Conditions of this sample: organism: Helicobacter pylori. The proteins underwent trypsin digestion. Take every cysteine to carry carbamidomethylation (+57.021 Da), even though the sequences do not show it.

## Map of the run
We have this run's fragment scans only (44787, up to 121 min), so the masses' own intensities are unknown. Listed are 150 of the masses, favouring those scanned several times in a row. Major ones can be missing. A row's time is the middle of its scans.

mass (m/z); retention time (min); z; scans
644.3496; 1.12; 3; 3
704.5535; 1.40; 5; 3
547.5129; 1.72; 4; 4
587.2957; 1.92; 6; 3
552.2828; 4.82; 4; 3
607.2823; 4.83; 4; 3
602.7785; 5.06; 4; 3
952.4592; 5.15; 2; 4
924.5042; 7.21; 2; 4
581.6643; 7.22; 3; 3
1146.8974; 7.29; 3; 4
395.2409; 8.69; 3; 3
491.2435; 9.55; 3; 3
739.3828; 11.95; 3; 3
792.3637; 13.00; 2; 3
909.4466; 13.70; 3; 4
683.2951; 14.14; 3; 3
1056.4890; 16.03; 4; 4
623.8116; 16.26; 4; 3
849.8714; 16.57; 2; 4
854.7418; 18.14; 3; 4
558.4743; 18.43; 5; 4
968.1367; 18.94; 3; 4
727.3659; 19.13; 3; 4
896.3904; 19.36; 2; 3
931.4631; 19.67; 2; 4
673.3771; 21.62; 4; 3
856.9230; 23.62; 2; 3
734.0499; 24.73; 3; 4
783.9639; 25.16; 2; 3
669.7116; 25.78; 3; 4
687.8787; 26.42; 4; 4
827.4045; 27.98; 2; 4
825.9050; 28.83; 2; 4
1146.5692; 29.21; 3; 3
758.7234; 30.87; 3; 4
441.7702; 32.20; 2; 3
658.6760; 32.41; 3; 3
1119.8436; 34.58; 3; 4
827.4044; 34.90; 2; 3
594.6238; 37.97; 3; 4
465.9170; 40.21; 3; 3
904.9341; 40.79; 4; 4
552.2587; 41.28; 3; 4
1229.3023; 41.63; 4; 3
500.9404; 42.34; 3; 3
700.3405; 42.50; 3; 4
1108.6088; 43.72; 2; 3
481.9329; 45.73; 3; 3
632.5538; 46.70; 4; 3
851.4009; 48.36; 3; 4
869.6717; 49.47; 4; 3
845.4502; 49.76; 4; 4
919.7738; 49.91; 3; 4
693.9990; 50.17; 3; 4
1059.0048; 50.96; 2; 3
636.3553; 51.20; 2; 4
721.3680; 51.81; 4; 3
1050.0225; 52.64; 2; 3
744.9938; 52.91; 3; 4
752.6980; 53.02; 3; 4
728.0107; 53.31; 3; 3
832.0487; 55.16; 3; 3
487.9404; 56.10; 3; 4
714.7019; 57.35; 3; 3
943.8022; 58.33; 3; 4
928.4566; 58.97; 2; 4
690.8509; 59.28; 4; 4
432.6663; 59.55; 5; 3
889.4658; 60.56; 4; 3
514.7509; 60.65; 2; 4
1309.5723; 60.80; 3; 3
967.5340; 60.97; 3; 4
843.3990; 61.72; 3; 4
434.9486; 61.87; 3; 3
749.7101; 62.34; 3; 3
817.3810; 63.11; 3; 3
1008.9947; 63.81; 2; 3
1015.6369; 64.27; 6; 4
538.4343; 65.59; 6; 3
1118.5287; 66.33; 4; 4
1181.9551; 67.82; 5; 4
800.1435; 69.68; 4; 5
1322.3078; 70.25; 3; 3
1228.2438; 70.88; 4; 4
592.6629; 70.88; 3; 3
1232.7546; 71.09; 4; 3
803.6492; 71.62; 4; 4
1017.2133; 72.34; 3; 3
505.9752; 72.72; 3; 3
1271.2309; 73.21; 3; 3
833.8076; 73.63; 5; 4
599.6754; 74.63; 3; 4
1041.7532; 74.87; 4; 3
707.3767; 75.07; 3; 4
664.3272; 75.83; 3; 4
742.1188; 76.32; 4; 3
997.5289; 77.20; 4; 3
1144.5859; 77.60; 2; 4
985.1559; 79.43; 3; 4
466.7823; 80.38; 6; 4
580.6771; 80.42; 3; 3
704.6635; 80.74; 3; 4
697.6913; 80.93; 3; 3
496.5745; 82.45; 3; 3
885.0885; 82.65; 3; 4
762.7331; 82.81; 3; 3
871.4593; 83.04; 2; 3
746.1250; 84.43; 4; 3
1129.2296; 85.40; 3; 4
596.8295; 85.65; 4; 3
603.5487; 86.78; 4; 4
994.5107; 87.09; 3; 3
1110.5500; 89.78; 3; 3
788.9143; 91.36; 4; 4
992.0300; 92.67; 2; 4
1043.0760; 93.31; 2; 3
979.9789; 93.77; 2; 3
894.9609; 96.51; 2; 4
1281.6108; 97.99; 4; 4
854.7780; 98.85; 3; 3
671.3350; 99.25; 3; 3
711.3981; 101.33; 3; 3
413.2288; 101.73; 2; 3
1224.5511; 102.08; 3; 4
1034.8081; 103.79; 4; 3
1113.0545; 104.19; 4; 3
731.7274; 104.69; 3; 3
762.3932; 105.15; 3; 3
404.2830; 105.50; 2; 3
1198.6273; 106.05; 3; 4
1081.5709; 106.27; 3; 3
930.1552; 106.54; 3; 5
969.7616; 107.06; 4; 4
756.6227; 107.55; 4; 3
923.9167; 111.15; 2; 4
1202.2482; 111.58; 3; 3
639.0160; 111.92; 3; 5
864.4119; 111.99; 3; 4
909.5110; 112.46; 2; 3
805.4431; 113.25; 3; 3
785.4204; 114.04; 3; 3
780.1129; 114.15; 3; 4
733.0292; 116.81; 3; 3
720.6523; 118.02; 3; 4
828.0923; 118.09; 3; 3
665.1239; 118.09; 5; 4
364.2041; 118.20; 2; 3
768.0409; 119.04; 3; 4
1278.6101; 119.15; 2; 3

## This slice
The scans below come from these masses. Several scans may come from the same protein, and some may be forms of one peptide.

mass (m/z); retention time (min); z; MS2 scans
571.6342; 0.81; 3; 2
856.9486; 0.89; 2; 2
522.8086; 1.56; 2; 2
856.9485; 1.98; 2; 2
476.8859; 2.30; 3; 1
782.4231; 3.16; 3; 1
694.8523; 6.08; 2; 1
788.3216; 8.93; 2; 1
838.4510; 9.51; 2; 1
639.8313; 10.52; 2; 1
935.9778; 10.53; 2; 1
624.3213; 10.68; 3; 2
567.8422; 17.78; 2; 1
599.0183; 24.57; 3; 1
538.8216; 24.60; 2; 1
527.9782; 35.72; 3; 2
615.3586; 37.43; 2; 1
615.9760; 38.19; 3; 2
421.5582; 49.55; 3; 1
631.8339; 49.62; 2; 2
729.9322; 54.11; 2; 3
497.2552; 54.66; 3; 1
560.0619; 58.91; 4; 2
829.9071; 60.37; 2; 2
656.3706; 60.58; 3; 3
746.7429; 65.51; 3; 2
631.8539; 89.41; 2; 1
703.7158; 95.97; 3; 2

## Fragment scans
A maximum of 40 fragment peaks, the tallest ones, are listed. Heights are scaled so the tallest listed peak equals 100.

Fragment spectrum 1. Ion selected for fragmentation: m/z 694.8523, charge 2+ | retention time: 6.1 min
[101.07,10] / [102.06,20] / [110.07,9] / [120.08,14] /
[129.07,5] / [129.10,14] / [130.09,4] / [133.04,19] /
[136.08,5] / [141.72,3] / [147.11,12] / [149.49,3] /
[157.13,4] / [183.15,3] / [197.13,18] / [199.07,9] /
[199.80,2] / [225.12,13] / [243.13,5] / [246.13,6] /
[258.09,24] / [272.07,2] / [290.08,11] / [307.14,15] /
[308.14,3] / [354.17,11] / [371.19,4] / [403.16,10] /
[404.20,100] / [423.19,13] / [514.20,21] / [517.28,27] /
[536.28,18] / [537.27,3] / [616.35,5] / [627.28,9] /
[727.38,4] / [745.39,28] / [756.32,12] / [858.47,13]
Top candidate: QIECIEVLPCK [secure, 99%]
Ion assignments:
[101.07,10] <a1> / [102.06,20] <Imm-E> / [110.07,9] <?> / [120.08,14] <?> /
[129.07,5] <?> / [129.10,14] <y1-18> / [130.09,4] <y1-17> / [133.04,19] <Imm-C(cam)> /
[136.08,5] <?> / [141.72,3] <?> / [147.11,12] <y1> / [149.49,3] <?> /
[157.13,4] <?> / [183.15,3] <?> / [197.13,18] <?> / [199.07,9] <?> /
[199.80,2] <?> / [225.12,13] <b2-17> / [243.13,5] <internal IE> / [246.13,6] <?> /
[258.09,24] <internal PC> / [272.07,2] <internal EC-18> / [290.08,11] <internal EC> / [307.14,15] <y2> /
[308.14,3] <?> / [354.17,11] <b3-17> / [371.19,4] <b3> / [403.16,10] <internal IEC> /
[404.20,100] <y3> / [423.19,13] <?> / [514.20,21] <b4-17> / [517.28,27] <y4> /
[536.28,18] <?> / [537.27,3] <?> / [616.35,5] <y5> / [627.28,9] <b5-17> /
[727.38,4] <y6-18> / [745.39,28] <y6> / [756.32,12] <b6-17> / [858.47,13] <y7>

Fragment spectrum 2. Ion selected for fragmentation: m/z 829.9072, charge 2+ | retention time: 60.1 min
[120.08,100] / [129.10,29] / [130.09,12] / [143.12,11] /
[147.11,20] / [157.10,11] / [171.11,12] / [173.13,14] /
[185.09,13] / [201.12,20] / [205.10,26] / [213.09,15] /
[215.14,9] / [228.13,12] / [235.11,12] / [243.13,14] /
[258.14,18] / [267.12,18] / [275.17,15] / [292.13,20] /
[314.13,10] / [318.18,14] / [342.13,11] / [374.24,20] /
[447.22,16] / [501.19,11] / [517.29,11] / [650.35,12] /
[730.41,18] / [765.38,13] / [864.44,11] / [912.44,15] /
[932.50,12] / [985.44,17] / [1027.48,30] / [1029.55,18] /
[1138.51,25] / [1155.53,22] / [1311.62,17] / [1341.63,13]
Top candidate: LSFGVQDFDFEVQK [secure, 99%]
Ion assignments:
[120.08,100] <Imm-F> / [129.10,29] <y1-18> / [130.09,12] <y1-17> / [143.12,11] <?> /
[147.11,20] <y1> / [157.10,11] <internal GV> / [171.11,12] <?> / [173.13,14] <a2> /
[185.09,13] <?> / [201.12,20] <b2> / [205.10,26] <internal FG> / [213.09,15] <?> /
[215.14,9] <?> / [228.13,12] <internal VQ> / [235.11,12] <internal SF> / [243.13,14] <?> /
[258.14,18] <y2-17> / [267.12,18] <?> / [275.17,15] <y2> / [292.13,20] <internal SFG> /
[314.13,10] <?> / [318.18,14] <?> / [342.13,11] <?> / [374.24,20] <y3> /
[447.22,16] <?> / [501.19,11] <?> / [517.29,11] <?> / [650.35,12] <y5> /
[730.41,18] <?> / [765.38,13] <y6> / [864.44,11] <?> / [912.44,15] <y7> /
[932.50,12] <?> / [985.44,17] <?> / [1027.48,30] <y8> / [1029.55,18] <?> /
[1138.51,25] <b10-18> / [1155.53,22] <y9> / [1311.62,17] <y11> / [1341.63,13] <?>

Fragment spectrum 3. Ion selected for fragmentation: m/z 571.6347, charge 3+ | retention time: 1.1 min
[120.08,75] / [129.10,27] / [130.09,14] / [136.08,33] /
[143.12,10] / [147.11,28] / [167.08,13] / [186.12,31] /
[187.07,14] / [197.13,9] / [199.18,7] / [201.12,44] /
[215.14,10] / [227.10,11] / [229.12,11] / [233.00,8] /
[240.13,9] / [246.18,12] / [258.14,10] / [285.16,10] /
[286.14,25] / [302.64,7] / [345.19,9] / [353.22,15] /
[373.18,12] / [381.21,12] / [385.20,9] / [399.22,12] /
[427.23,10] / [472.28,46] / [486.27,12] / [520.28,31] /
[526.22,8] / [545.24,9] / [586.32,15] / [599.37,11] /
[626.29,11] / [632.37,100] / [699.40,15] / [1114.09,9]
Top candidate: EMGLNVELQINPEVK [probable, 90%]
Ion assignments:
[120.08,75] <?> / [129.10,27] <y1-18> / [130.09,14] <y1-17> / [136.08,33] <?> /
[143.12,10] <?> / [147.11,28] <y1> / [167.08,13] <?> / [186.12,31] <?> /
[187.07,14] <?> / [197.13,9] <?> / [199.18,7] <?> / [201.12,44] <?> /
[215.14,10] <?> / [227.10,11] <?> / [229.12,11] <?> / [233.00,8] <?> /
[240.13,9] <?> / [246.18,12] <y2> / [258.14,10] <?> / [285.16,10] <?> /
[286.14,25] <?> / [302.64,7] <?> / [345.19,9] <?> / [353.22,15] <?> /
[373.18,12] <?> / [381.21,12] <?> / [385.20,9] <?> / [399.22,12] <?> /
[427.23,10] <?> / [472.28,46] <y4> / [486.27,12] <?> / [520.28,31] <?> /
[526.22,8] <?> / [545.24,9] <b5> / [586.32,15] <y5> / [599.37,11] <?> /
[626.29,11] <b6-18> / [632.37,100] <?> / [699.40,15] <y6> / [1114.09,9] <?>

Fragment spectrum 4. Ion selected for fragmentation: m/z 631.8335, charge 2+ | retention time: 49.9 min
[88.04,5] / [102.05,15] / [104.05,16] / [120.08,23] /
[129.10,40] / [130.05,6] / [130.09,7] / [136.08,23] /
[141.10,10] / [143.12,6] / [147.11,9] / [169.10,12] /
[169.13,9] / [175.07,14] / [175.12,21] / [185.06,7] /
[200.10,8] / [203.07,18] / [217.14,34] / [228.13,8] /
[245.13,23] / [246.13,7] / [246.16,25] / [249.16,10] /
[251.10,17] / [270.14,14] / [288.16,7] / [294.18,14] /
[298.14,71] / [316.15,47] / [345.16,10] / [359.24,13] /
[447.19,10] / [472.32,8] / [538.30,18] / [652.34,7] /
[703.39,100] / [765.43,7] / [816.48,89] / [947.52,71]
Top candidate: DSIMLACILAR [secure, 99%]
Ion assignments:
[88.04,5] <a1> / [102.05,15] <?> / [104.05,16] <Imm-M> / [120.08,23] <?> /
[129.10,40] <?> / [130.05,6] <?> / [130.09,7] <?> / [136.08,23] <?> /
[141.10,10] <?> / [143.12,6] <?> / [147.11,9] <?> / [169.10,12] <?> /
[169.13,9] <?> / [175.07,14] <a2> / [175.12,21] <y1> / [185.06,7] <b2-18> /
[200.10,8] <?> / [203.07,18] <b2> / [217.14,34] <internal IM-28> / [228.13,8] <?> /
[245.13,23] <internal IM> / [246.13,7] <?> / [246.16,25] <y2> / [249.16,10] <?> /
[251.10,17] <?> / [270.14,14] <?> / [288.16,7] <a3> / [294.18,14] <?> /
[298.14,71] <b3-18> / [316.15,47] <b3> / [345.16,10] <internal LAC> / [359.24,13] <y3> /
[447.19,10] <b4> / [472.32,8] <y4> / [538.30,18] <?> / [652.34,7] <?> /
[703.39,100] <y6> / [765.43,7] <?> / [816.48,89] <y7> / [947.52,71] <y8>

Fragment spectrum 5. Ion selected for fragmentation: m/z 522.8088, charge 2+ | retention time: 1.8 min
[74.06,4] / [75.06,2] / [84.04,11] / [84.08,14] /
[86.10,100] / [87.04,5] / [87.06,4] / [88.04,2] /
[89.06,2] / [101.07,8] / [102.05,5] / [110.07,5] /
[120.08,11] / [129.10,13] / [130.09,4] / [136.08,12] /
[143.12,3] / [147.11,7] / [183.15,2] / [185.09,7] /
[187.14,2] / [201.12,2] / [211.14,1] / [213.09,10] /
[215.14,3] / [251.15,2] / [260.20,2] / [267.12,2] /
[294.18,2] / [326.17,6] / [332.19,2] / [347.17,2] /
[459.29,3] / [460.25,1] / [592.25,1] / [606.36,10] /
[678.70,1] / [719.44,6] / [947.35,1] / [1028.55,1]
Top candidate: DPLLFAQLK [secure, 99%]
Ion assignments:
[74.06,4] <?> / [75.06,2] <?> / [84.04,11] <Imm-Q-17> / [84.08,14] <Imm-K-17> /
[86.10,100] <Imm-L/I> / [87.04,5] <?> / [87.06,4] <?> / [88.04,2] <a1> /
[89.06,2] <?> / [101.07,8] <Imm-Q> / [102.05,5] <?> / [110.07,5] <?> /
[120.08,11] <Imm-F> / [129.10,13] <y1-18> / [130.09,4] <y1-17> / [136.08,12] <?> /
[143.12,3] <?> / [147.11,7] <y1> / [183.15,2] <internal PL-28> / [185.09,7] <a2> /
[187.14,2] <?> / [201.12,2] <?> / [211.14,1] <internal PL> / [213.09,10] <b2> /
[215.14,3] <?> / [251.15,2] <?> / [260.20,2] <y2> / [267.12,2] <?> /
[294.18,2] <?> / [326.17,6] <b3> / [332.19,2] <internal LFA> / [347.17,2] <internal FAQ> /
[459.29,3] <y4> / [460.25,1] <?> / [592.25,1] <?> / [606.36,10] <y5> /
[678.70,1] <?> / [719.44,6] <y6> / [947.35,1] <?> / [1028.55,1] <?>

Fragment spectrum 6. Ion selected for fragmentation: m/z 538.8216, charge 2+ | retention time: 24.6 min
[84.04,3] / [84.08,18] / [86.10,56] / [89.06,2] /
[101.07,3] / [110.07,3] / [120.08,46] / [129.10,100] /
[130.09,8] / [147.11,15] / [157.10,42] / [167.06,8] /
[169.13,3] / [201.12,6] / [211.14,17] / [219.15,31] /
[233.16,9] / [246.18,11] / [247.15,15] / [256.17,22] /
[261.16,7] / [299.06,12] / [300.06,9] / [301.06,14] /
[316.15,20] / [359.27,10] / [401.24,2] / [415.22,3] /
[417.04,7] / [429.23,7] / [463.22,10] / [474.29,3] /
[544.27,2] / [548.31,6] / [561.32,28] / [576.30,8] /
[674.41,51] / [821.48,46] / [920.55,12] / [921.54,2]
Top candidate: GVVFLSDLVK [secure, 99%]
Ion assignments:
[84.04,3] <?> / [84.08,18] <Imm-K-17> / [86.10,56] <Imm-L/I> / [89.06,2] <?> /
[101.07,3] <?> / [110.07,3] <?> / [120.08,46] <Imm-F> / [129.10,100] <a2> /
[130.09,8] <y1-17> / [147.11,15] <y1> / [157.10,42] <b2> / [167.06,8] <?> /
[169.13,3] <?> / [201.12,6] <internal LS> / [211.14,17] <?> / [219.15,31] <internal VF-28> /
[233.16,9] <internal FL-28> / [246.18,11] <y2> / [247.15,15] <internal VF> / [256.17,22] <b3> /
[261.16,7] <internal FL> / [299.06,12] <?> / [300.06,9] <?> / [301.06,14] <?> /
[316.15,20] <internal LSD> / [359.27,10] <y3> / [401.24,2] <?> / [415.22,3] <internal SDLV> /
[417.04,7] <?> / [429.23,7] <internal LSDL> / [463.22,10] <internal FLSD> / [474.29,3] <y4> /
[544.27,2] <?> / [548.31,6] <?> / [561.32,28] <y5> / [576.30,8] <?> /
[674.41,51] <y6> / [821.48,46] <y7> / [920.55,12] <y8> / [921.54,2] <?>

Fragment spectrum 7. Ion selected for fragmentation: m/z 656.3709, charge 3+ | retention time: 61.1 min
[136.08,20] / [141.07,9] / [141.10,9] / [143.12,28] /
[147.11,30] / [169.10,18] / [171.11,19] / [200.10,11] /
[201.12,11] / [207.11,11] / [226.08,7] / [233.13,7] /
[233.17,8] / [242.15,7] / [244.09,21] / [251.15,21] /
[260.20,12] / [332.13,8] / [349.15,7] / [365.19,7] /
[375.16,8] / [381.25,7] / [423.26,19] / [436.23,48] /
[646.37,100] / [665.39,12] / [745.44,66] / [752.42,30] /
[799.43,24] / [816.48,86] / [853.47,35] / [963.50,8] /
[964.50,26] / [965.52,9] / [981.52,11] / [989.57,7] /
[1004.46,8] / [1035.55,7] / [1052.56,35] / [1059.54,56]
Top candidate: none found

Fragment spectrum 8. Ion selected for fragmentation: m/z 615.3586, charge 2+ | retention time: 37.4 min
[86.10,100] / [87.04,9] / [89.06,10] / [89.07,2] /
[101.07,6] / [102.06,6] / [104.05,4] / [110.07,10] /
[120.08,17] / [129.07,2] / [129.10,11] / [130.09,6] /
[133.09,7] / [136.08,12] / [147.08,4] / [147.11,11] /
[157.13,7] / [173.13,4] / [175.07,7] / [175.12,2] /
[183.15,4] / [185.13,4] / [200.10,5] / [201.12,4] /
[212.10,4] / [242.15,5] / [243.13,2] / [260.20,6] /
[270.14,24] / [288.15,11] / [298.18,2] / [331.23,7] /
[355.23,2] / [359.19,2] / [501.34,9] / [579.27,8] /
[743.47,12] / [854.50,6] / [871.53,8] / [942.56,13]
Top candidate: SSLAQELGLALK [secure, 99%]
Ion assignments:
[86.10,100] <Imm-L/I> / [87.04,9] <?> / [89.06,10] <?> / [89.07,2] <?> /
[101.07,6] <Imm-Q> / [102.06,6] <Imm-E> / [104.05,4] <?> / [110.07,10] <?> /
[120.08,17] <?> / [129.07,2] <?> / [129.10,11] <y1-18> / [130.09,6] <y1-17> /
[133.09,7] <?> / [136.08,12] <?> / [147.08,4] <a2> / [147.11,11] <y1> /
[157.13,7] <internal LA-28> / [173.13,4] <internal SL-28> / [175.07,7] <b2> / [175.12,2] <?> /
[183.15,4] <?> / [185.13,4] <internal LA> / [200.10,5] <internal AQ> / [201.12,4] <internal SL> /
[212.10,4] <?> / [242.15,5] <internal GLA> / [243.13,2] <internal EL> / [260.20,6] <y2> /
[270.14,24] <b3-18> / [288.15,11] <b3> / [298.18,2] <?> / [331.23,7] <y3> /
[355.23,2] <internal LGLA> / [359.19,2] <b4> / [501.34,9] <y5> / [579.27,8] <?> /
[743.47,12] <y7> / [854.50,6] <y8-17> / [871.53,8] <y8> / [942.56,13] <y9>

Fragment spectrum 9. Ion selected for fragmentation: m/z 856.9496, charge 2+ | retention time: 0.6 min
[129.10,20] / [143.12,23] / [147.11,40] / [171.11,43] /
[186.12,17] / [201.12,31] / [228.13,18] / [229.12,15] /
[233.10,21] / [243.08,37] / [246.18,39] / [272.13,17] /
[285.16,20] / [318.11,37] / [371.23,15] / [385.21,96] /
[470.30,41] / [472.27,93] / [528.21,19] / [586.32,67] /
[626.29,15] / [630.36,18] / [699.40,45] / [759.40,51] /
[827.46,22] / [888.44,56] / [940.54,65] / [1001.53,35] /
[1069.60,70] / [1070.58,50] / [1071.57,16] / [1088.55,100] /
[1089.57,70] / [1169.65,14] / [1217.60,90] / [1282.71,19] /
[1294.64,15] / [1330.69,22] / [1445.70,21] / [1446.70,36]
The same neutral mass as scan 3, at another charge and at about the same time. Recurring here: that scan's y1, y2, y4, y5 and y6.
Top candidate: EMGLNVELQINPEVK [secure, 99%]
Ion assignments:
[129.10,20] <y1-18> / [143.12,23] <?> / [147.11,40] <y1> / [171.11,43] <?> /
[186.12,17] <?> / [201.12,31] <?> / [228.13,18] <?> / [229.12,15] <?> /
[233.10,21] <a2> / [243.08,37] <b2-18> / [246.18,39] <y2> / [272.13,17] <?> /
[285.16,20] <internal GLN> / [318.11,37] <b3> / [371.23,15] <?> / [385.21,96] <?> /
[470.30,41] <?> / [472.27,93] <y4> / [528.21,19] <b5-17> / [586.32,67] <y5> /
[626.29,15] <b6-18> / [630.36,18] <?> / [699.40,45] <y6> / [759.40,51] <?> /
[827.46,22] <y7> / [888.44,56] <?> / [940.54,65] <y8> / [1001.53,35] <?> /
[1069.60,70] <y9> / [1070.58,50] <?> / [1071.57,16] <?> / [1088.55,100] <?> /
[1089.57,70] <?> / [1169.65,14] <?> / [1217.60,90] <?> / [1282.71,19] <y11> /
[1294.64,15] <?> / [1330.69,22] <?> / [1445.70,21] <?> / [1446.70,36] <?>

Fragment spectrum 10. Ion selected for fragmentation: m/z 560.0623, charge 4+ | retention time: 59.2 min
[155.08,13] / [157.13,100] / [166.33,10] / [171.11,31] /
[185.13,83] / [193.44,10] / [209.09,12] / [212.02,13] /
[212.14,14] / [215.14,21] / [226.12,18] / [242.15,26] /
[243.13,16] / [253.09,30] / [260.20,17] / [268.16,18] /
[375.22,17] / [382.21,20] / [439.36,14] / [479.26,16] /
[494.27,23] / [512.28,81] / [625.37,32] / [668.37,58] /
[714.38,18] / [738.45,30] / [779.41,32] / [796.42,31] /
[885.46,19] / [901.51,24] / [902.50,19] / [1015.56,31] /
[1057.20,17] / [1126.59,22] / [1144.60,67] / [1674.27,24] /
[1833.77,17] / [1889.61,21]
Top candidate: KTPGLNGAGIALENYLLHDKI [secure, 99%]
Ion assignments:
[155.08,13] <internal PG> / [157.13,100] <internal IA-28> / [166.33,10] <?> / [171.11,31] <internal GL> /
[185.13,83] <internal IA> / [193.44,10] <?> / [209.09,12] <?> / [212.02,13] <?> /
[212.14,14] <b2-18> / [215.14,21] <internal LE-28> / [226.12,18] <?> / [242.15,26] <internal AGI> /
[243.13,16] <internal LE> / [253.09,30] <internal HD> / [260.20,17] <y2> / [268.16,18] <internal PGL> /
[375.22,17] <y3> / [382.21,20] <y9^3> / [439.36,14] <?> / [479.26,16] <internal LLHD> /
[494.27,23] <y4-18> / [512.28,81] <y4> / [625.37,32] <y5> / [668.37,58] <b7> /
[714.38,18] <?> / [738.45,30] <y6> / [779.41,32] <b9-17> / [796.42,31] <b9> /
[885.46,19] <?> / [901.51,24] <y7> / [902.50,19] <?> / [1015.56,31] <y8> /
[1057.20,17] <?> / [1126.59,22] <y9-18> / [1144.60,67] <y9> / [1674.27,24] <?> /
[1833.77,17] <?> / [1889.61,21] <?>

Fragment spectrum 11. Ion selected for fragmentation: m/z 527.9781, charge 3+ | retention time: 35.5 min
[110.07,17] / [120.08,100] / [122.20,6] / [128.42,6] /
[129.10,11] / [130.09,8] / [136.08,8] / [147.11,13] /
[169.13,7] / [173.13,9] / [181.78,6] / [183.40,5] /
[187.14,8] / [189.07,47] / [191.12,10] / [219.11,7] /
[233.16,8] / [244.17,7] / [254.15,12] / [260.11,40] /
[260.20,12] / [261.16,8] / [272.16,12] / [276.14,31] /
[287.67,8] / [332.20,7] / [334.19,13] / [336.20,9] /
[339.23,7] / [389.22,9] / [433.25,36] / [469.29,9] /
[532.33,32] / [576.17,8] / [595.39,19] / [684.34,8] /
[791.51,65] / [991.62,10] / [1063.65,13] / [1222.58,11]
Top candidate: MGAFLASIPVHVVLK [secure, 99%]
Ion assignments:
[110.07,17] <Imm-H> / [120.08,100] <Imm-F> / [122.20,6] <?> / [128.42,6] <?> /
[129.10,11] <y1-18> / [130.09,8] <y1-17> / [136.08,8] <?> / [147.11,13] <y1> /
[169.13,7] <?> / [173.13,9] <?> / [181.78,6] <?> / [183.40,5] <?> /
[187.14,8] <?> / [189.07,47] <b2> / [191.12,10] <internal AF-28> / [219.11,7] <internal AF> /
[233.16,8] <internal FL-28> / [244.17,7] <?> / [254.15,12] <internal LAS-18> / [260.11,40] <b3> /
[260.20,12] <y2> / [261.16,8] <internal FL> / [272.16,12] <internal LAS> / [276.14,31] <internal GAF> /
[287.67,8] <?> / [332.20,7] <?> / [334.19,13] <internal PVH> / [336.20,9] <internal VHV> /
[339.23,7] <?> / [389.22,9] <internal GAFL> / [433.25,36] <internal PVHV> / [469.29,9] <?> /
[532.33,32] <internal PVHVV> / [576.17,8] <?> / [595.39,19] <y5> / [684.34,8] <?> /
[791.51,65] <y7> / [991.62,10] <y9> / [1063.65,13] <?> / [1222.58,11] <?>

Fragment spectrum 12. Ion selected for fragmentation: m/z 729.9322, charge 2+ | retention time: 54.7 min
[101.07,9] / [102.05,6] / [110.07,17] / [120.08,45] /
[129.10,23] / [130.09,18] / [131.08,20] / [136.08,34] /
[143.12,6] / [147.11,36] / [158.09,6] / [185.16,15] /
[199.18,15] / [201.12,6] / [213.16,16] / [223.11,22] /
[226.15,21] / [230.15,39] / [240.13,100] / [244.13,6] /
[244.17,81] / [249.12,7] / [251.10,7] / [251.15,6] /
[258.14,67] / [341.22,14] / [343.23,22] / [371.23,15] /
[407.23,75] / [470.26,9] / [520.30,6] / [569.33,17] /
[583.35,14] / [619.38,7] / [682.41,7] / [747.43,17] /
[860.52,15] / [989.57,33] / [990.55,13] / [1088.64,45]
Top candidate: GSLIVELQVIYPK [secure, 99%]
Ion assignments:
[101.07,9] <Imm-Q> / [102.05,6] <Imm-E> / [110.07,17] <?> / [120.08,45] <?> /
[129.10,23] <y1-18> / [130.09,18] <y1-17> / [131.08,20] <?> / [136.08,34] <Imm-Y> /
[143.12,6] <?> / [147.11,36] <y1> / [158.09,6] <?> / [185.16,15] <internal IV-28> /
[199.18,15] <?> / [201.12,6] <internal SL> / [213.16,16] <internal IV> / [223.11,22] <?> /
[226.15,21] <y2-18> / [230.15,39] <a3> / [240.13,100] <b3-18> / [244.13,6] <?> /
[244.17,81] <y2> / [249.12,7] <?> / [251.10,7] <?> / [251.15,6] <?> /
[258.14,67] <b3> / [341.22,14] <internal LQV> / [343.23,22] <a4> / [371.23,15] <b4> /
[407.23,75] <y3> / [470.26,9] <?> / [520.30,6] <?> / [569.33,17] <?> /
[583.35,14] <?> / [619.38,7] <y5> / [682.41,7] <?> / [747.43,17] <?> /
[860.52,15] <y7> / [989.57,33] <y8> / [990.55,13] <?> / [1088.64,45] <y9>

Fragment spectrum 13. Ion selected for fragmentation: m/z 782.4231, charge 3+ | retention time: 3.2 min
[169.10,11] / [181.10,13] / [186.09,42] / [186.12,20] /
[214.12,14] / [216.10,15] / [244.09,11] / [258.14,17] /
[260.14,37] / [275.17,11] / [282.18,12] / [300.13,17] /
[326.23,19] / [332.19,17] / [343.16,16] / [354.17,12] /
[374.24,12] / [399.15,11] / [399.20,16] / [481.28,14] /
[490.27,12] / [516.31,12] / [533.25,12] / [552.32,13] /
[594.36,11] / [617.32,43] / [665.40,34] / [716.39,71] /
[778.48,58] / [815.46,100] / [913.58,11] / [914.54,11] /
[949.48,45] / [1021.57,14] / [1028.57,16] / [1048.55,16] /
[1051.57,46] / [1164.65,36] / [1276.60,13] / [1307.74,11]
Top candidate: not identified

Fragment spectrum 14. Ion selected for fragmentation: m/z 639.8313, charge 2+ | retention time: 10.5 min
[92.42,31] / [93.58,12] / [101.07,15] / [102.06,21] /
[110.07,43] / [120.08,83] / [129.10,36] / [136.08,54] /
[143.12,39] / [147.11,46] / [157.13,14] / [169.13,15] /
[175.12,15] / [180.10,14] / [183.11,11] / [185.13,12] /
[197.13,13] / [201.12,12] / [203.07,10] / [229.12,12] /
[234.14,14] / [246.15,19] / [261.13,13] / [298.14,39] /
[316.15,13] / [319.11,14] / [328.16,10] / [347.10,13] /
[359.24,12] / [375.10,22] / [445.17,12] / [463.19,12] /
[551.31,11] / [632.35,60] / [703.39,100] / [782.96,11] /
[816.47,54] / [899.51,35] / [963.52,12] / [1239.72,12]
Relative to scan 4, the neutral mass is about 16.00 Da heavier. Shared peaks include scan 4's b2, b3, y1, y2, y3, y6 and y7. Moved by the same mass: scan 4's b4 to 463.19, y8 to 963.52.
Top candidate: DSIM(ox)LACILAR [secure, 99%]
Ion assignments:
[92.42,31] <?> / [93.58,12] <?> / [101.07,15] <?> / [102.06,21] <?> /
[110.07,43] <?> / [120.08,83] <?> / [129.10,36] <?> / [136.08,54] <?> /
[143.12,39] <?> / [147.11,46] <?> / [157.13,14] <?> / [169.13,15] <?> /
[175.12,15] <y1> / [180.10,14] <?> / [183.11,11] <?> / [185.13,12] <?> /
[197.13,13] <?> / [201.12,12] <?> / [203.07,10] <b2> / [229.12,12] <?> /
[234.14,14] <?> / [246.15,19] <y2> / [261.13,13] <?> / [298.14,39] <b3-18> /
[316.15,13] <b3> / [319.11,14] <?> / [328.16,10] <?> / [347.10,13] <?> /
[359.24,12] <y3> / [375.10,22] <?> / [445.17,12] <b4-18> / [463.19,12] <b4> /
[551.31,11] <?> / [632.35,60] <y5> / [703.39,100] <y6> / [782.96,11] <?> /
[816.47,54] <y7> / [899.51,35] <y8-64> / [963.52,12] <y8> / [1239.72,12] <?>

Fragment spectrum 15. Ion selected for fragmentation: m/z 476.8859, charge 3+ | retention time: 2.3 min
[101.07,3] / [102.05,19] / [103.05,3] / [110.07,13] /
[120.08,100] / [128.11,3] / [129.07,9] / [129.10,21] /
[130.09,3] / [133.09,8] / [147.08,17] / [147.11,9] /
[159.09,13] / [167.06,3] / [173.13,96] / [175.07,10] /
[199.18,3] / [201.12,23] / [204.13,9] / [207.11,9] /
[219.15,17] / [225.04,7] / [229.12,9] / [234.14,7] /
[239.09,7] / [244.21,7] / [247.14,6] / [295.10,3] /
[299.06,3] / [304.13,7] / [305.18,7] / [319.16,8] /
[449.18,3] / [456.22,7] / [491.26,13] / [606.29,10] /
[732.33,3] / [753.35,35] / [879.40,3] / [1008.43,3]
Top candidate: SSFVEFFEHN(deam)GK [secure, 99%]
Ion assignments:
[101.07,3] <?> / [102.05,19] <Imm-E> / [103.05,3] <?> / [110.07,13] <Imm-H> /
[120.08,100] <Imm-F> / [128.11,3] <?> / [129.07,9] <?> / [129.10,21] <y1-18> /
[130.09,3] <y1-17> / [133.09,8] <?> / [147.08,17] <a2> / [147.11,9] <y1> /
[159.09,13] <?> / [167.06,3] <?> / [173.13,96] <?> / [175.07,10] <b2> /
[199.18,3] <?> / [201.12,23] <?> / [204.13,9] <y2> / [207.11,9] <?> /
[219.15,17] <?> / [225.04,7] <?> / [229.12,9] <?> / [234.14,7] <?> /
[239.09,7] <?> / [244.21,7] <?> / [247.14,6] <?> / [295.10,3] <?> /
[299.06,3] <?> / [304.13,7] <b3-18> / [305.18,7] <?> / [319.16,8] <y3> /
[449.18,3] <?> / [456.22,7] <y4> / [491.26,13] <?> / [606.29,10] <?> /
[732.33,3] <y6> / [753.35,35] <?> / [879.40,3] <y7> / [1008.43,3] <?>

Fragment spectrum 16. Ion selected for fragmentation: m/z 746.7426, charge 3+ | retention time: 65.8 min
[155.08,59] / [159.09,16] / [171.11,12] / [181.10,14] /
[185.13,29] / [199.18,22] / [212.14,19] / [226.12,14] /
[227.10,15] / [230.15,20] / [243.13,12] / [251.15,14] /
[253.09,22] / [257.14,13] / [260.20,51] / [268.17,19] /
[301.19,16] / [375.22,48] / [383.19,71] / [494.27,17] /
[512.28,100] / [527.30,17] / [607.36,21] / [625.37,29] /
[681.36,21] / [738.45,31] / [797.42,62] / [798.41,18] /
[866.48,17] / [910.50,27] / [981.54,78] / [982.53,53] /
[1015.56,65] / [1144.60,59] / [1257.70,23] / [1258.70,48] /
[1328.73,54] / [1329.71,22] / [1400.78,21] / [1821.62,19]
Top candidate: KTPGLDGAGIALENYLLHDKI [secure, 99%]
Ion assignments:
[155.08,59] <internal PG> / [159.09,16] <?> / [171.11,12] <internal GL> / [181.10,14] <?> /
[185.13,29] <internal IA> / [199.18,22] <?> / [212.14,19] <b2-18> / [226.12,14] <?> /
[227.10,15] <?> / [230.15,20] <b2> / [243.13,12] <internal LE> / [251.15,14] <internal LH> /
[253.09,22] <internal HD> / [257.14,13] <?> / [260.20,51] <y2> / [268.17,19] <internal PGL> /
[301.19,16] <?> / [375.22,48] <y3> / [383.19,71] <internal PGLD> / [494.27,17] <y4-18> /
[512.28,100] <y4> / [527.30,17] <internal YLLH> / [607.36,21] <y5-18> / [625.37,29] <y5> /
[681.36,21] <?> / [738.45,31] <y6> / [797.42,62] <b9> / [798.41,18] <?> /
[866.48,17] <?> / [910.50,27] <b10> / [981.54,78] <b11> / [982.53,53] <?> /
[1015.56,65] <y8> / [1144.60,59] <y9> / [1257.70,23] <?> / [1258.70,48] <?> /
[1328.73,54] <y11> / [1329.71,22] <?> / [1400.78,21] <?> / [1821.62,19] <?>

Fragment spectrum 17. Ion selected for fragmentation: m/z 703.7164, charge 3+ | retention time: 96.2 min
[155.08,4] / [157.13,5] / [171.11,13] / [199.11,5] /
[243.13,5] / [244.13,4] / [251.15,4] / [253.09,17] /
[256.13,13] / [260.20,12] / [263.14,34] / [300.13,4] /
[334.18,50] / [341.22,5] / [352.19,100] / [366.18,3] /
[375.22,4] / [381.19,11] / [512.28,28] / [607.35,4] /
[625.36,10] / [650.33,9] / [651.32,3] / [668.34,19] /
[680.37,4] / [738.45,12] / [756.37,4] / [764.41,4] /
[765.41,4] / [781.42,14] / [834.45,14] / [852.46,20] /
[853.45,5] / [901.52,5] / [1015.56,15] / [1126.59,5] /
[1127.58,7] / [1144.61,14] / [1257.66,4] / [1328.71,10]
Against scan 10, this peptide measures about 128.09 Da lighter. Recurring here: that scan's y2, y3, y4, y5, y6, y7, y8 and y9. Moved by the same mass: scan 10's b9 to 668.34 (b8 here).
Top candidate: TPGLNGAGIALENYLLHDKI [secure, 99%]
Ion assignments:
[155.08,4] <internal PG> / [157.13,5] <?> / [171.11,13] <a2> / [199.11,5] <b2> /
[243.13,5] <internal LE> / [244.13,4] <internal DK> / [251.15,4] <internal LH> / [253.09,17] <internal HD> /
[256.13,13] <b3> / [260.20,12] <y2> / [263.14,34] <?> / [300.13,4] <internal NGAG> /
[334.18,50] <?> / [341.22,5] <?> / [352.19,100] <?> / [366.18,3] <internal LHD> /
[375.22,4] <y3> / [381.19,11] <internal HDK> / [512.28,28] <y4> / [607.35,4] <y5-18> /
[625.36,10] <y5> / [650.33,9] <b8-18> / [651.32,3] <b8-17> / [668.34,19] <b8> /
[680.37,4] <?> / [738.45,12] <y6> / [756.37,4] <?> / [764.41,4] <b9-17> /
[765.41,4] <?> / [781.42,14] <b9> / [834.45,14] <b10-18> / [852.46,20] <b10> /
[853.45,5] <?> / [901.52,5] <y7> / [1015.56,15] <y8> / [1126.59,5] <y9-18> /
[1127.58,7] <y9-17> / [1144.61,14] <y9> / [1257.66,4] <y10> / [1328.71,10] <y11>

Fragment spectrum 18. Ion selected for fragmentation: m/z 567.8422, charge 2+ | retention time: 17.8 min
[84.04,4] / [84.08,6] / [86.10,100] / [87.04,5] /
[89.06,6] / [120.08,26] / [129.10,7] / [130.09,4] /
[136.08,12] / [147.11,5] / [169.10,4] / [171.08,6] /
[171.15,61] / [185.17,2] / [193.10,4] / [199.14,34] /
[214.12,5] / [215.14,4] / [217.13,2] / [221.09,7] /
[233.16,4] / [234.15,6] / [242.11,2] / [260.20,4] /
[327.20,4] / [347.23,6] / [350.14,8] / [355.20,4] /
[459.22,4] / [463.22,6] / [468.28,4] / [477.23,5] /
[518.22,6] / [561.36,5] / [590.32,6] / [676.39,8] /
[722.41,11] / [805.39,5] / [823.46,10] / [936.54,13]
Top candidate: VVLFDTLISK [uncertain, 50%] or VVLFDTLLSK [uncertain, 50%]
The sequence fits with Ile and with Leu.
Ion assignments for the first candidate:
[84.04,4] <?> / [84.08,6] <Imm-K-17> / [86.10,100] <Imm-L/I> / [87.04,5] <?> /
[89.06,6] <?> / [120.08,26] <Imm-F> / [129.10,7] <y1-18> / [130.09,4] <y1-17> /
[136.08,12] <?> / [147.11,5] <y1> / [169.10,4] <?> / [171.08,6] <?> /
[171.15,61] <a2> / [185.17,2] <?> / [193.10,4] <?> / [199.14,34] <b2> /
[214.12,5] <?> / [215.14,4] <internal TL> / [217.13,2] <?> / [221.09,7] <?> /
[233.16,4] <?> / [234.15,6] <y2> / [242.11,2] <?> / [260.20,4] <?> /
[327.20,4] <?> / [347.23,6] <y3> / [350.14,8] <?> / [355.20,4] <?> /
[459.22,4] <?> / [463.22,6] <?> / [468.28,4] <?> / [477.23,5] <internal LFDT> /
[518.22,6] <?> / [561.36,5] <y5> / [590.32,6] <?> / [676.39,8] <y6> /
[722.41,11] <?> / [805.39,5] <?> / [823.46,10] <y7> / [936.54,13] <y8>

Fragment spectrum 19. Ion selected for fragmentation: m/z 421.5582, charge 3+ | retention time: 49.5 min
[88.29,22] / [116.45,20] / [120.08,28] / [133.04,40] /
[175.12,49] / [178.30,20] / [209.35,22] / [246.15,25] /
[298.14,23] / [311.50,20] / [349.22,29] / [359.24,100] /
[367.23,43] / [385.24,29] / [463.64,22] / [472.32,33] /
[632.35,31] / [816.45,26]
The same neutral mass as scan 4, at another charge and at about the same time. Recurring here: that scan's y1, y2, y3 and y4.
Top candidate: DSIMLACILAR [secure, 99%]
Ion assignments:
[88.29,22] <?> / [116.45,20] <?> / [120.08,28] <?> / [133.04,40] <Imm-C(cam)> /
[175.12,49] <y1> / [178.30,20] <?> / [209.35,22] <?> / [246.15,25] <y2> /
[298.14,23] <b3-18> / [311.50,20] <?> / [349.22,29] <?> / [359.24,100] <y3> /
[367.23,43] <?> / [385.24,29] <?> / [463.64,22] <?> / [472.32,33] <y4> /
[632.35,31] <y5> / [816.45,26] <?>

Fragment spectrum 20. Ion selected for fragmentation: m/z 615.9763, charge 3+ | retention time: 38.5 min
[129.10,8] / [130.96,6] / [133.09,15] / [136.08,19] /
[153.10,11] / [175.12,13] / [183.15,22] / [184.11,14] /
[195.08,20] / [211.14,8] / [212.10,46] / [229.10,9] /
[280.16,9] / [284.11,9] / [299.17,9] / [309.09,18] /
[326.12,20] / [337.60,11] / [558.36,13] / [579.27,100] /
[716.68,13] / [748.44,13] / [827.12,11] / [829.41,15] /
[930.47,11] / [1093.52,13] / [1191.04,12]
Top candidate: NPMPLSLYTHLPFCR [probable, 90%]
Ion assignments:
[129.10,8] <?> / [130.96,6] <?> / [133.09,15] <?> / [136.08,19] <Imm-Y> /
[153.10,11] <?> / [175.12,13] <y1> / [183.15,22] <internal PL-28> / [184.11,14] <a2> /
[195.08,20] <b2-17> / [211.14,8] <internal PL> / [212.10,46] <b2> / [229.10,9] <internal PM> /
[280.16,9] <?> / [284.11,9] <?> / [299.17,9] <?> / [309.09,18] <?> /
[326.12,20] <b3-17> / [337.60,11] <?> / [558.36,13] <?> / [579.27,100] <y4> /
[716.68,13] <?> / [748.44,13] <?> / [827.12,11] <?> / [829.41,15] <y6> /
[930.47,11] <y7> / [1093.52,13] <y8> / [1191.04,12] <?>

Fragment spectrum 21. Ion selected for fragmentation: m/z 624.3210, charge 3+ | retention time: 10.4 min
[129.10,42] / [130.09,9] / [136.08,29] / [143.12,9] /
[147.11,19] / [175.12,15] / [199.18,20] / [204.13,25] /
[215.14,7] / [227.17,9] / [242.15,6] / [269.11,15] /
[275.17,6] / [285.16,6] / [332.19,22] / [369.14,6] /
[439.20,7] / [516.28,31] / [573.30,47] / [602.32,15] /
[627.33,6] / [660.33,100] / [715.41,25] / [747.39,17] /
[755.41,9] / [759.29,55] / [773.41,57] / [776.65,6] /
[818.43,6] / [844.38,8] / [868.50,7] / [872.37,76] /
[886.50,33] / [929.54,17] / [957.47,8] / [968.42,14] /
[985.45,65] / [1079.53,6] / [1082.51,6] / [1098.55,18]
Top candidate: MHNDFNLLILSGPSGAGK [secure, 99%]
Ion assignments:
[129.10,42] <y1-18> / [130.09,9] <y1-17> / [136.08,29] <?> / [143.12,9] <?> /
[147.11,19] <y1> / [175.12,15] <?> / [199.18,20] <internal LL-28> / [204.13,25] <y2> /
[215.14,7] <?> / [227.17,9] <internal LL> / [242.15,6] <?> / [269.11,15] <b2> /
[275.17,6] <y3> / [285.16,6] <?> / [332.19,22] <y4> / [369.14,6] <?> /
[439.20,7] <?> / [516.28,31] <y6> / [573.30,47] <y7> / [602.32,15] <?> /
[627.33,6] <?> / [660.33,100] <y8> / [715.41,25] <?> / [747.39,17] <?> /
[755.41,9] <y9-18> / [759.29,55] <b6> / [773.41,57] <y9> / [776.65,6] <?> /
[818.43,6] <?> / [844.38,8] <?> / [868.50,7] <y10-18> / [872.37,76] <b7> /
[886.50,33] <y10> / [929.54,17] <?> / [957.47,8] <?> / [968.42,14] <b8-17> /
[985.45,65] <b8> / [1079.53,6] <?> / [1082.51,6] <?> / [1098.55,18] <b9>

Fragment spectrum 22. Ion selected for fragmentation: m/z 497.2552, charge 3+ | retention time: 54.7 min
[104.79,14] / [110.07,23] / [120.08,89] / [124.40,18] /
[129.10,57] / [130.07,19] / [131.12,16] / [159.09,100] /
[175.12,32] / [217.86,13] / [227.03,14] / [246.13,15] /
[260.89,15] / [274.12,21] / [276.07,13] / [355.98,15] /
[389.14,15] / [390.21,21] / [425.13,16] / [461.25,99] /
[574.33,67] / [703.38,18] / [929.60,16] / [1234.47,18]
Top candidate: LCLDVWEIASQR [secure, 99%]
Ion assignments:
[104.79,14] <?> / [110.07,23] <?> / [120.08,89] <?> / [124.40,18] <?> /
[129.10,57] <?> / [130.07,19] <?> / [131.12,16] <?> / [159.09,100] <Imm-W> /
[175.12,32] <y1> / [217.86,13] <?> / [227.03,14] <?> / [246.13,15] <a2> /
[260.89,15] <?> / [274.12,21] <b2> / [276.07,13] <?> / [355.98,15] <?> /
[389.14,15] <?> / [390.21,21] <y3> / [425.13,16] <?> / [461.25,99] <y4> /
[574.33,67] <y5> / [703.38,18] <y6> / [929.60,16] <?> / [1234.47,18] <?>

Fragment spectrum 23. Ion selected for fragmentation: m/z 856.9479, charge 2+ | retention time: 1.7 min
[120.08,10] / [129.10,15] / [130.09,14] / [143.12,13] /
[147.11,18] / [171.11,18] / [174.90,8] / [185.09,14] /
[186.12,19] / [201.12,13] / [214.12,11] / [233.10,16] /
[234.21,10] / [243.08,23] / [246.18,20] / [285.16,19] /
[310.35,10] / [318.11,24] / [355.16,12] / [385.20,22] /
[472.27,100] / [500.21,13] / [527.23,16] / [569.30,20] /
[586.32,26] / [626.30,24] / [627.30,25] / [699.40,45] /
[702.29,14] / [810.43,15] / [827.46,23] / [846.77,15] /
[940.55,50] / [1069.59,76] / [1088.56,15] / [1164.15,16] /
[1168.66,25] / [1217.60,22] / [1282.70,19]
Same neutral mass as scan 3, in a different charge state. Shared peaks include that scan's y1, y2, y4, y5 and y6.
Top candidate: EMGLNVELQINPEVK [secure, 99%]
Ion assignments:
[120.08,10] <?> / [129.10,15] <y1-18> / [130.09,14] <y1-17> / [143.12,13] <internal GL-28> /
[147.11,18] <y1> / [171.11,18] <internal GL> / [174.90,8] <?> / [185.09,14] <?> /
[186.12,19] <internal NV-28> / [201.12,13] <?> / [214.12,11] <internal NV> / [233.10,16] <a2> /
[234.21,10] <?> / [243.08,23] <b2-18> / [246.18,20] <y2> / [285.16,19] <internal GLN> /
[310.35,10] <?> / [318.11,24] <b3> / [355.16,12] <?> / [385.20,22] <?> /
[472.27,100] <y4> / [500.21,13] <?> / [527.23,16] <?> / [569.30,20] <?> /
[586.32,26] <y5> / [626.30,24] <b6-18> / [627.30,25] <?> / [699.40,45] <y6> /
[702.29,14] <?> / [810.43,15] <y7-17> / [827.46,23] <y7> / [846.77,15] <?> /
[940.55,50] <y8> / [1069.59,76] <y9> / [1088.56,15] <?> / [1164.15,16] <?> /
[1168.66,25] <y10> / [1217.60,22] <?> / [1282.70,19] <y11>

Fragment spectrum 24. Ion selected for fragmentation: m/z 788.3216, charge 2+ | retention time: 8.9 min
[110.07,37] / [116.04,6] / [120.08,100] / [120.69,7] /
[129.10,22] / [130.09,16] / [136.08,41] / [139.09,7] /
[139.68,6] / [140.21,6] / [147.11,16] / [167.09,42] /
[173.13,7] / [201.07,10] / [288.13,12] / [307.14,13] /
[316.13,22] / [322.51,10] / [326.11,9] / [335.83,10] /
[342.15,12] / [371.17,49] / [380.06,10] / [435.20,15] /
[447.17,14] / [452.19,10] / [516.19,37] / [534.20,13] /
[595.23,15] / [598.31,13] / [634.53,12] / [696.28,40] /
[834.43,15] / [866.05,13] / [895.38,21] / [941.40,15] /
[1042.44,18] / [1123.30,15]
Top candidate: (pyro)-QGFMSFAQTCGACK [secure, 99%]
Ion assignments:
[110.07,37] <?> / [116.04,6] <?> / [120.08,100] <Imm-F> / [120.69,7] <?> /
[129.10,22] <y1-18> / [130.09,16] <y1-17> / [136.08,41] <?> / [139.09,7] <?> /
[139.68,6] <?> / [140.21,6] <?> / [147.11,16] <y1> / [167.09,42] <?> /
[173.13,7] <?> / [201.07,10] <?> / [288.13,12] <a3> / [307.14,13] <y2> /
[316.13,22] <b3> / [322.51,10] <?> / [326.11,9] <?> / [335.83,10] <?> /
[342.15,12] <?> / [371.17,49] <?> / [380.06,10] <?> / [435.20,15] <y4> /
[447.17,14] <b4> / [452.19,10] <?> / [516.19,37] <b5-18> / [534.20,13] <b5> /
[595.23,15] <y5> / [598.31,13] <?> / [634.53,12] <?> / [696.28,40] <y6> /
[834.43,15] <?> / [866.05,13] <?> / [895.38,21] <y8> / [941.40,15] <?> /
[1042.44,18] <y9> / [1123.30,15] <?>

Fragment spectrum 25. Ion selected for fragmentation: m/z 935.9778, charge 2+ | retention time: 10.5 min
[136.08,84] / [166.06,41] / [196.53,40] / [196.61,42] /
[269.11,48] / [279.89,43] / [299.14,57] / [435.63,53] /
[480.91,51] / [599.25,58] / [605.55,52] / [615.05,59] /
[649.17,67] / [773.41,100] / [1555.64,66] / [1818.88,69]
Top candidate: MHNDFNLLILSGPSGAGK [uncertain, 60%]
Ion assignments:
[136.08,84] <?> / [166.06,41] <?> / [196.53,40] <?> / [196.61,42] <?> /
[269.11,48] <b2> / [279.89,43] <?> / [299.14,57] <?> / [435.63,53] <?> /
[480.91,51] <?> / [599.25,58] <?> / [605.55,52] <?> / [615.05,59] <?> /
[649.17,67] <?> / [773.41,100] <y9> / [1555.64,66] <?> / [1818.88,69] <?>

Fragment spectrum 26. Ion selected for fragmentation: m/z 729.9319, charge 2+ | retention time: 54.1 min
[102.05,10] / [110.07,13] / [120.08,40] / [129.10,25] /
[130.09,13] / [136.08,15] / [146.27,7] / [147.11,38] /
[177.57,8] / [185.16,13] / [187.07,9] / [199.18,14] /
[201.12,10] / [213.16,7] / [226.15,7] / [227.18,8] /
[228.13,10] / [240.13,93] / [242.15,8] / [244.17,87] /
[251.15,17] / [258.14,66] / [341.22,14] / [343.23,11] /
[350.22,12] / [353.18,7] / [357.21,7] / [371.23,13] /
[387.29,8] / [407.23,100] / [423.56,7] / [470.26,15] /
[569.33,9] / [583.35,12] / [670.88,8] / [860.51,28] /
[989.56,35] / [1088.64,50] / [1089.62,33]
Same precursor as scan 12. Shared peaks include scan 12's b3, b4, y1, y2, y3, y7, y8 and y9.
Top candidate: GSLIVELQVIYPK [secure, 99%]
Ion assignments:
[102.05,10] <Imm-E> / [110.07,13] <?> / [120.08,40] <?> / [129.10,25] <y1-18> /
[130.09,13] <y1-17> / [136.08,15] <Imm-Y> / [146.27,7] <?> / [147.11,38] <y1> /
[177.57,8] <?> / [185.16,13] <internal IV-28> / [187.07,9] <?> / [199.18,14] <internal LI-28> /
[201.12,10] <internal SL> / [213.16,7] <internal IV> / [226.15,7] <y2-18> / [227.18,8] <internal LI> /
[228.13,10] <internal QV> / [240.13,93] <b3-18> / [242.15,8] <internal LQ> / [244.17,87] <y2> /
[251.15,17] <?> / [258.14,66] <b3> / [341.22,14] <internal LQV> / [343.23,11] <a4> /
[350.22,12] <?> / [353.18,7] <?> / [357.21,7] <?> / [371.23,13] <b4> /
[387.29,8] <?> / [407.23,100] <y3> / [423.56,7] <?> / [470.26,15] <internal VELQ> /
[569.33,9] <?> / [583.35,12] <?> / [670.88,8] <?> / [860.51,28] <y7> /
[989.56,35] <y8> / [1088.64,50] <y9> / [1089.62,33] <?>

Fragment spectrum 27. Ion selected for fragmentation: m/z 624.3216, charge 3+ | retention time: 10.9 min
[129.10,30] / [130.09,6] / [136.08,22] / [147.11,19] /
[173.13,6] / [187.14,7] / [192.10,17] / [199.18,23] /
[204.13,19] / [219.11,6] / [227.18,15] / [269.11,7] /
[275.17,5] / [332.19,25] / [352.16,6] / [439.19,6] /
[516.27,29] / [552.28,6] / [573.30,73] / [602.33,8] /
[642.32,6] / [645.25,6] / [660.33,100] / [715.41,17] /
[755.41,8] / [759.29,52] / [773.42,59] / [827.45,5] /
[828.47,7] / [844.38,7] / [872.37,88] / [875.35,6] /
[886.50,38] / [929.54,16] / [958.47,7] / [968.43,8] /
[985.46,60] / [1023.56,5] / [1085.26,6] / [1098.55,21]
The same precursor as scan 21. Shared peaks include that scan's y2, y3, y4, y6, y7, y8, y9 and y10.
Top candidate: MHNDFNLLILSGPSGAGK [secure, 99%]
Ion assignments:
[129.10,30] <y1-18> / [130.09,6] <y1-17> / [136.08,22] <?> / [147.11,19] <y1> /
[173.13,6] <?> / [187.14,7] <?> / [192.10,17] <?> / [199.18,23] <internal LL-28> /
[204.13,19] <y2> / [219.11,6] <?> / [227.18,15] <internal LL> / [269.11,7] <b2> /
[275.17,5] <y3> / [332.19,25] <y4> / [352.16,6] <?> / [439.19,6] <?> /
[516.27,29] <y6> / [552.28,6] <?> / [573.30,73] <y7> / [602.33,8] <?> /
[642.32,6] <y8-18> / [645.25,6] <b5> / [660.33,100] <y8> / [715.41,17] <?> /
[755.41,8] <y9-18> / [759.29,52] <b6> / [773.42,59] <y9> / [827.45,5] <?> /
[828.47,7] <?> / [844.38,7] <a7> / [872.37,88] <b7> / [875.35,6] <?> /
[886.50,38] <y10> / [929.54,16] <?> / [958.47,7] <?> / [968.43,8] <b8-17> /
[985.46,60] <b8> / [1023.56,5] <?> / [1085.26,6] <?> / [1098.55,21] <b9>

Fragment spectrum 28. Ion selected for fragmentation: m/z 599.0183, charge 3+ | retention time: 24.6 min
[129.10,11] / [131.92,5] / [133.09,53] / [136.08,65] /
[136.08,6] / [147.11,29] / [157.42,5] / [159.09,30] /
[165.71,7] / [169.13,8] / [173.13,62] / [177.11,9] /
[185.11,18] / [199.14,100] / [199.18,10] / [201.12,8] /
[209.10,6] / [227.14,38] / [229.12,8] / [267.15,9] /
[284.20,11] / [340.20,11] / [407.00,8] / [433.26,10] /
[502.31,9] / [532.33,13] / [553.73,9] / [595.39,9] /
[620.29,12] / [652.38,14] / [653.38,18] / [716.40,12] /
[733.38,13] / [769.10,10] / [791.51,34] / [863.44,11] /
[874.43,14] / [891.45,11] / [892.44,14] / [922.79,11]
Against scan 11, this peptide measures about 213.12 Da heavier. Shared peaks include that scan's y1, y5 and y7.
Top candidate: GRMGAFLASIPVHVVLK [probable, 90%]
Ion assignments:
[129.10,11] <y1-18> / [131.92,5] <?> / [133.09,53] <?> / [136.08,65] <?> /
[136.08,6] <?> / [147.11,29] <y1> / [157.42,5] <?> / [159.09,30] <?> /
[165.71,7] <?> / [169.13,8] <?> / [173.13,62] <?> / [177.11,9] <?> /
[185.11,18] <?> / [199.14,100] <?> / [199.18,10] <?> / [201.12,8] <?> /
[209.10,6] <?> / [227.14,38] <?> / [229.12,8] <?> / [267.15,9] <?> /
[284.20,11] <?> / [340.20,11] <?> / [407.00,8] <?> / [433.26,10] <?> /
[502.31,9] <?> / [532.33,13] <?> / [553.73,9] <?> / [595.39,9] <y5> /
[620.29,12] <b6> / [652.38,14] <?> / [653.38,18] <?> / [716.40,12] <?> /
[733.38,13] <b7> / [769.10,10] <?> / [791.51,34] <y7> / [863.44,11] <?> /
[874.43,14] <b9-17> / [891.45,11] <b9> / [892.44,14] <?> / [922.79,11] <?>

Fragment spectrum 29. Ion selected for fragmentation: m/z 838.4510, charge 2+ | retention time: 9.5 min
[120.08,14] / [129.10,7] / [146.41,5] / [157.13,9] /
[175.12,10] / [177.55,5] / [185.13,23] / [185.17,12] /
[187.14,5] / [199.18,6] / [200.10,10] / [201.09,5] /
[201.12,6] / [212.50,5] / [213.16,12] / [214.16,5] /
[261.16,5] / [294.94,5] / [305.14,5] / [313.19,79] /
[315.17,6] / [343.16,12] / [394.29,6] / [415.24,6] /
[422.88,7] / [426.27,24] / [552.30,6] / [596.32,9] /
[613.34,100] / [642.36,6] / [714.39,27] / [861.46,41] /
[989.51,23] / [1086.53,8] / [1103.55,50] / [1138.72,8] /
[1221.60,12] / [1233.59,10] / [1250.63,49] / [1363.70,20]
Top candidate: IAQLFNQFTPLNNR [uncertain, 50%] or IAQIFNQFTPLNNR [uncertain, 50%]
The sequence fits with Ile and with Leu.
Ion assignments for the first candidate:
[120.08,14] <Imm-F> / [129.10,7] <?> / [146.41,5] <?> / [157.13,9] <a2> /
[175.12,10] <y1> / [177.55,5] <?> / [185.13,23] <b2> / [185.17,12] <?> /
[187.14,5] <?> / [199.18,6] <?> / [200.10,10] <internal AQ> / [201.09,5] <?> /
[201.12,6] <?> / [212.50,5] <?> / [213.16,12] <?> / [214.16,5] <?> /
[261.16,5] <internal LF> / [294.94,5] <?> / [305.14,5] <?> / [313.19,79] <b3> /
[315.17,6] <?> / [343.16,12] <?> / [394.29,6] <?> / [415.24,6] <?> /
[422.88,7] <?> / [426.27,24] <b4> / [552.30,6] <?> / [596.32,9] <?> /
[613.34,100] <y5> / [642.36,6] <?> / [714.39,27] <y6> / [861.46,41] <y7> /
[989.51,23] <y8> / [1086.53,8] <y9-17> / [1103.55,50] <y9> / [1138.72,8] <?> /
[1221.60,12] <?> / [1233.59,10] <?> / [1250.63,49] <y10> / [1363.70,20] <y11>

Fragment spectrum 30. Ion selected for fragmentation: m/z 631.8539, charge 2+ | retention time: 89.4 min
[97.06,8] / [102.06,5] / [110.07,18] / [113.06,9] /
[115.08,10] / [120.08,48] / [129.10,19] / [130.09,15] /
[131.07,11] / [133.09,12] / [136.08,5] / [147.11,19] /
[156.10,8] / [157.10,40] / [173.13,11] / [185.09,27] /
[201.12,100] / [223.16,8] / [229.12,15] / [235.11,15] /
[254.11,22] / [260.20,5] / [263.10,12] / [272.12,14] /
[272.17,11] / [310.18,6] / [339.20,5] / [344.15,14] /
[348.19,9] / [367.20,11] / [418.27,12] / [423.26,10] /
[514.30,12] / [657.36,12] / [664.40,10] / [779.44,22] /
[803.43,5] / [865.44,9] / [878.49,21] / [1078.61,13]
Top candidate: SPSLVDFVSALK [secure, 99%]
Ion assignments:
[97.06,8] <?> / [102.06,5] <?> / [110.07,18] <?> / [113.06,9] <?> /
[115.08,10] <?> / [120.08,48] <Imm-F> / [129.10,19] <y1-18> / [130.09,15] <y1-17> /
[131.07,11] <?> / [133.09,12] <?> / [136.08,5] <?> / [147.11,19] <y1> /
[156.10,8] <?> / [157.10,40] <a2> / [173.13,11] <internal SL-28> / [185.09,27] <b2> /
[201.12,100] <internal SL> / [223.16,8] <?> / [229.12,15] <?> / [235.11,15] <internal DF-28> /
[254.11,22] <b3-18> / [260.20,5] <y2> / [263.10,12] <internal DF> / [272.12,14] <b3> /
[272.17,11] <?> / [310.18,6] <?> / [339.20,5] <?> / [344.15,14] <?> /
[348.19,9] <?> / [367.20,11] <b4-18> / [418.27,12] <y4> / [423.26,10] <?> /
[514.30,12] <?> / [657.36,12] <?> / [664.40,10] <y6> / [779.44,22] <y7> /
[803.43,5] <?> / [865.44,9] <?> / [878.49,21] <y8> / [1078.61,13] <y10>

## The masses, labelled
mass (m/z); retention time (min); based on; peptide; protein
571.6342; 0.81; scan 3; EMGLNVELQINPEVK; Cag pathogenicity island protein D (A0A238GUH8)
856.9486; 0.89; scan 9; EMGLNVELQINPEVK; Cag pathogenicity island protein D (A0A238GUH8)
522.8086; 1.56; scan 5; DPLLFAQLK; Motility accessory factor (A0A377RL73)
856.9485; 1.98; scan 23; EMGLNVELQINPEVK; Cag pathogenicity island protein D (A0A238GUH8)
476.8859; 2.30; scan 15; SSFVEFFEHN(deam)GK; DUF2147 domain-containing protein (A0A7K1NYW3)
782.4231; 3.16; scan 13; unknown; -
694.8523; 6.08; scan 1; QIECIEVLPCK; a variant or close relative of glk
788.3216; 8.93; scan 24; (pyro)-QGFMSFAQTCGACK; dnaJ
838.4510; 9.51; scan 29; IAQLFNQFTPLNNR (I or L uncertain); Peptidase M48 (A0AB36S1Y5)
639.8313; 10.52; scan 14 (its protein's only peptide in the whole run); DSIM(ox)LACILAR; tRNA 2-thiocytidine(32) synthetase TtcA (A0A4Y4XCN1) (rests on one peptide)
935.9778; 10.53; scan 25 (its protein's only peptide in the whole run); MHNDFNLLILSGPSGAGK (uncertain); gmk, if the peptide is right (rests on one peptide)
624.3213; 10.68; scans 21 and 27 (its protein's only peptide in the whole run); MHNDFNLLILSGPSGAGK; gmk (rests on one peptide)
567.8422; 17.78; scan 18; VVLFDTLISK (I or L uncertain); Peptidase M48 (A0AB36S1Y5)
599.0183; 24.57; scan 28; GRMGAFLASIPVHVVLK; glk
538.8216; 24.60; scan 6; GVVFLSDLVK; DUF2147 domain-containing protein (A0A7K1NYW3)
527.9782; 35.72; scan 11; MGAFLASIPVHVVLK; glk
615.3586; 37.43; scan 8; SSLAQELGLALK; aroK
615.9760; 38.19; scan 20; NPMPLSLYTHLPFCR; hemN
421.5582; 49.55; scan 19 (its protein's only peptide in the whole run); DSIMLACILAR; tRNA 2-thiocytidine(32) synthetase TtcA (A0A4Y4XCN1) (rests on one peptide)
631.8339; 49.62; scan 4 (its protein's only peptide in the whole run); DSIMLACILAR; tRNA 2-thiocytidine(32) synthetase TtcA (A0A4Y4XCN1) (rests on one peptide)
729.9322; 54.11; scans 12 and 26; GSLIVELQVIYPK; dnaJ
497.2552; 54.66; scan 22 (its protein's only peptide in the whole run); LCLDVWEIASQR; Methyltransferase (A0A1Q9J901) (rests on one peptide)
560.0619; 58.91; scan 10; KTPGLNGAGIALENYLLHDKI; a variant or close relative of glk
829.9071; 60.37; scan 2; LSFGVQDFDFEVQK; hemN
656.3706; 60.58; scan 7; unknown; -
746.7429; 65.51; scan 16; KTPGLDGAGIALENYLLHDKI; glk
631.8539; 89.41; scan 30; SPSLVDFVSALK; Motility accessory factor (A0A377RL73)
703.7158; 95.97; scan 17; TPGLNGAGIALENYLLHDKI; a variant or close relative of glk

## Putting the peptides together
- Scans 1, 10, 11, 16, 17 and 28: 6 peptides of Glucokinase (glk, O25731) or of its close relatives.
- Scans 2 and 20: 2 peptides of Oxygen-independent coproporphyrinogen III oxidase (hemN, O25376). These scans cover residues 49-63 and 169-182 of its 457 residues.
- Scans 5 and 30: 2 peptides of Motility accessory factor (NCTC13094_00548, A0A377RL73). These scans cover residues 16-24 and 218-229 of its 628 residues.
- Scans 6 and 15: 2 peptides of DUF2147 domain-containing protein (F7218_01590, A0A7K1NYW3). These scans cover residues 33-44 and 76-85 of its 165 residues.
- Scans 12, 24 and 26: 2 peptides of Chaperone protein DnaJ (dnaJ, A0A1Q2PQG5). These scans cover residues 172-185 and 317-329 of its 369 residues.
- Scans 18 and 29: 2 peptides of Peptidase M48 (BB468_07425, A0AB36S1Y5). These scans cover residues 194-207 and 252-261 of its 407 residues.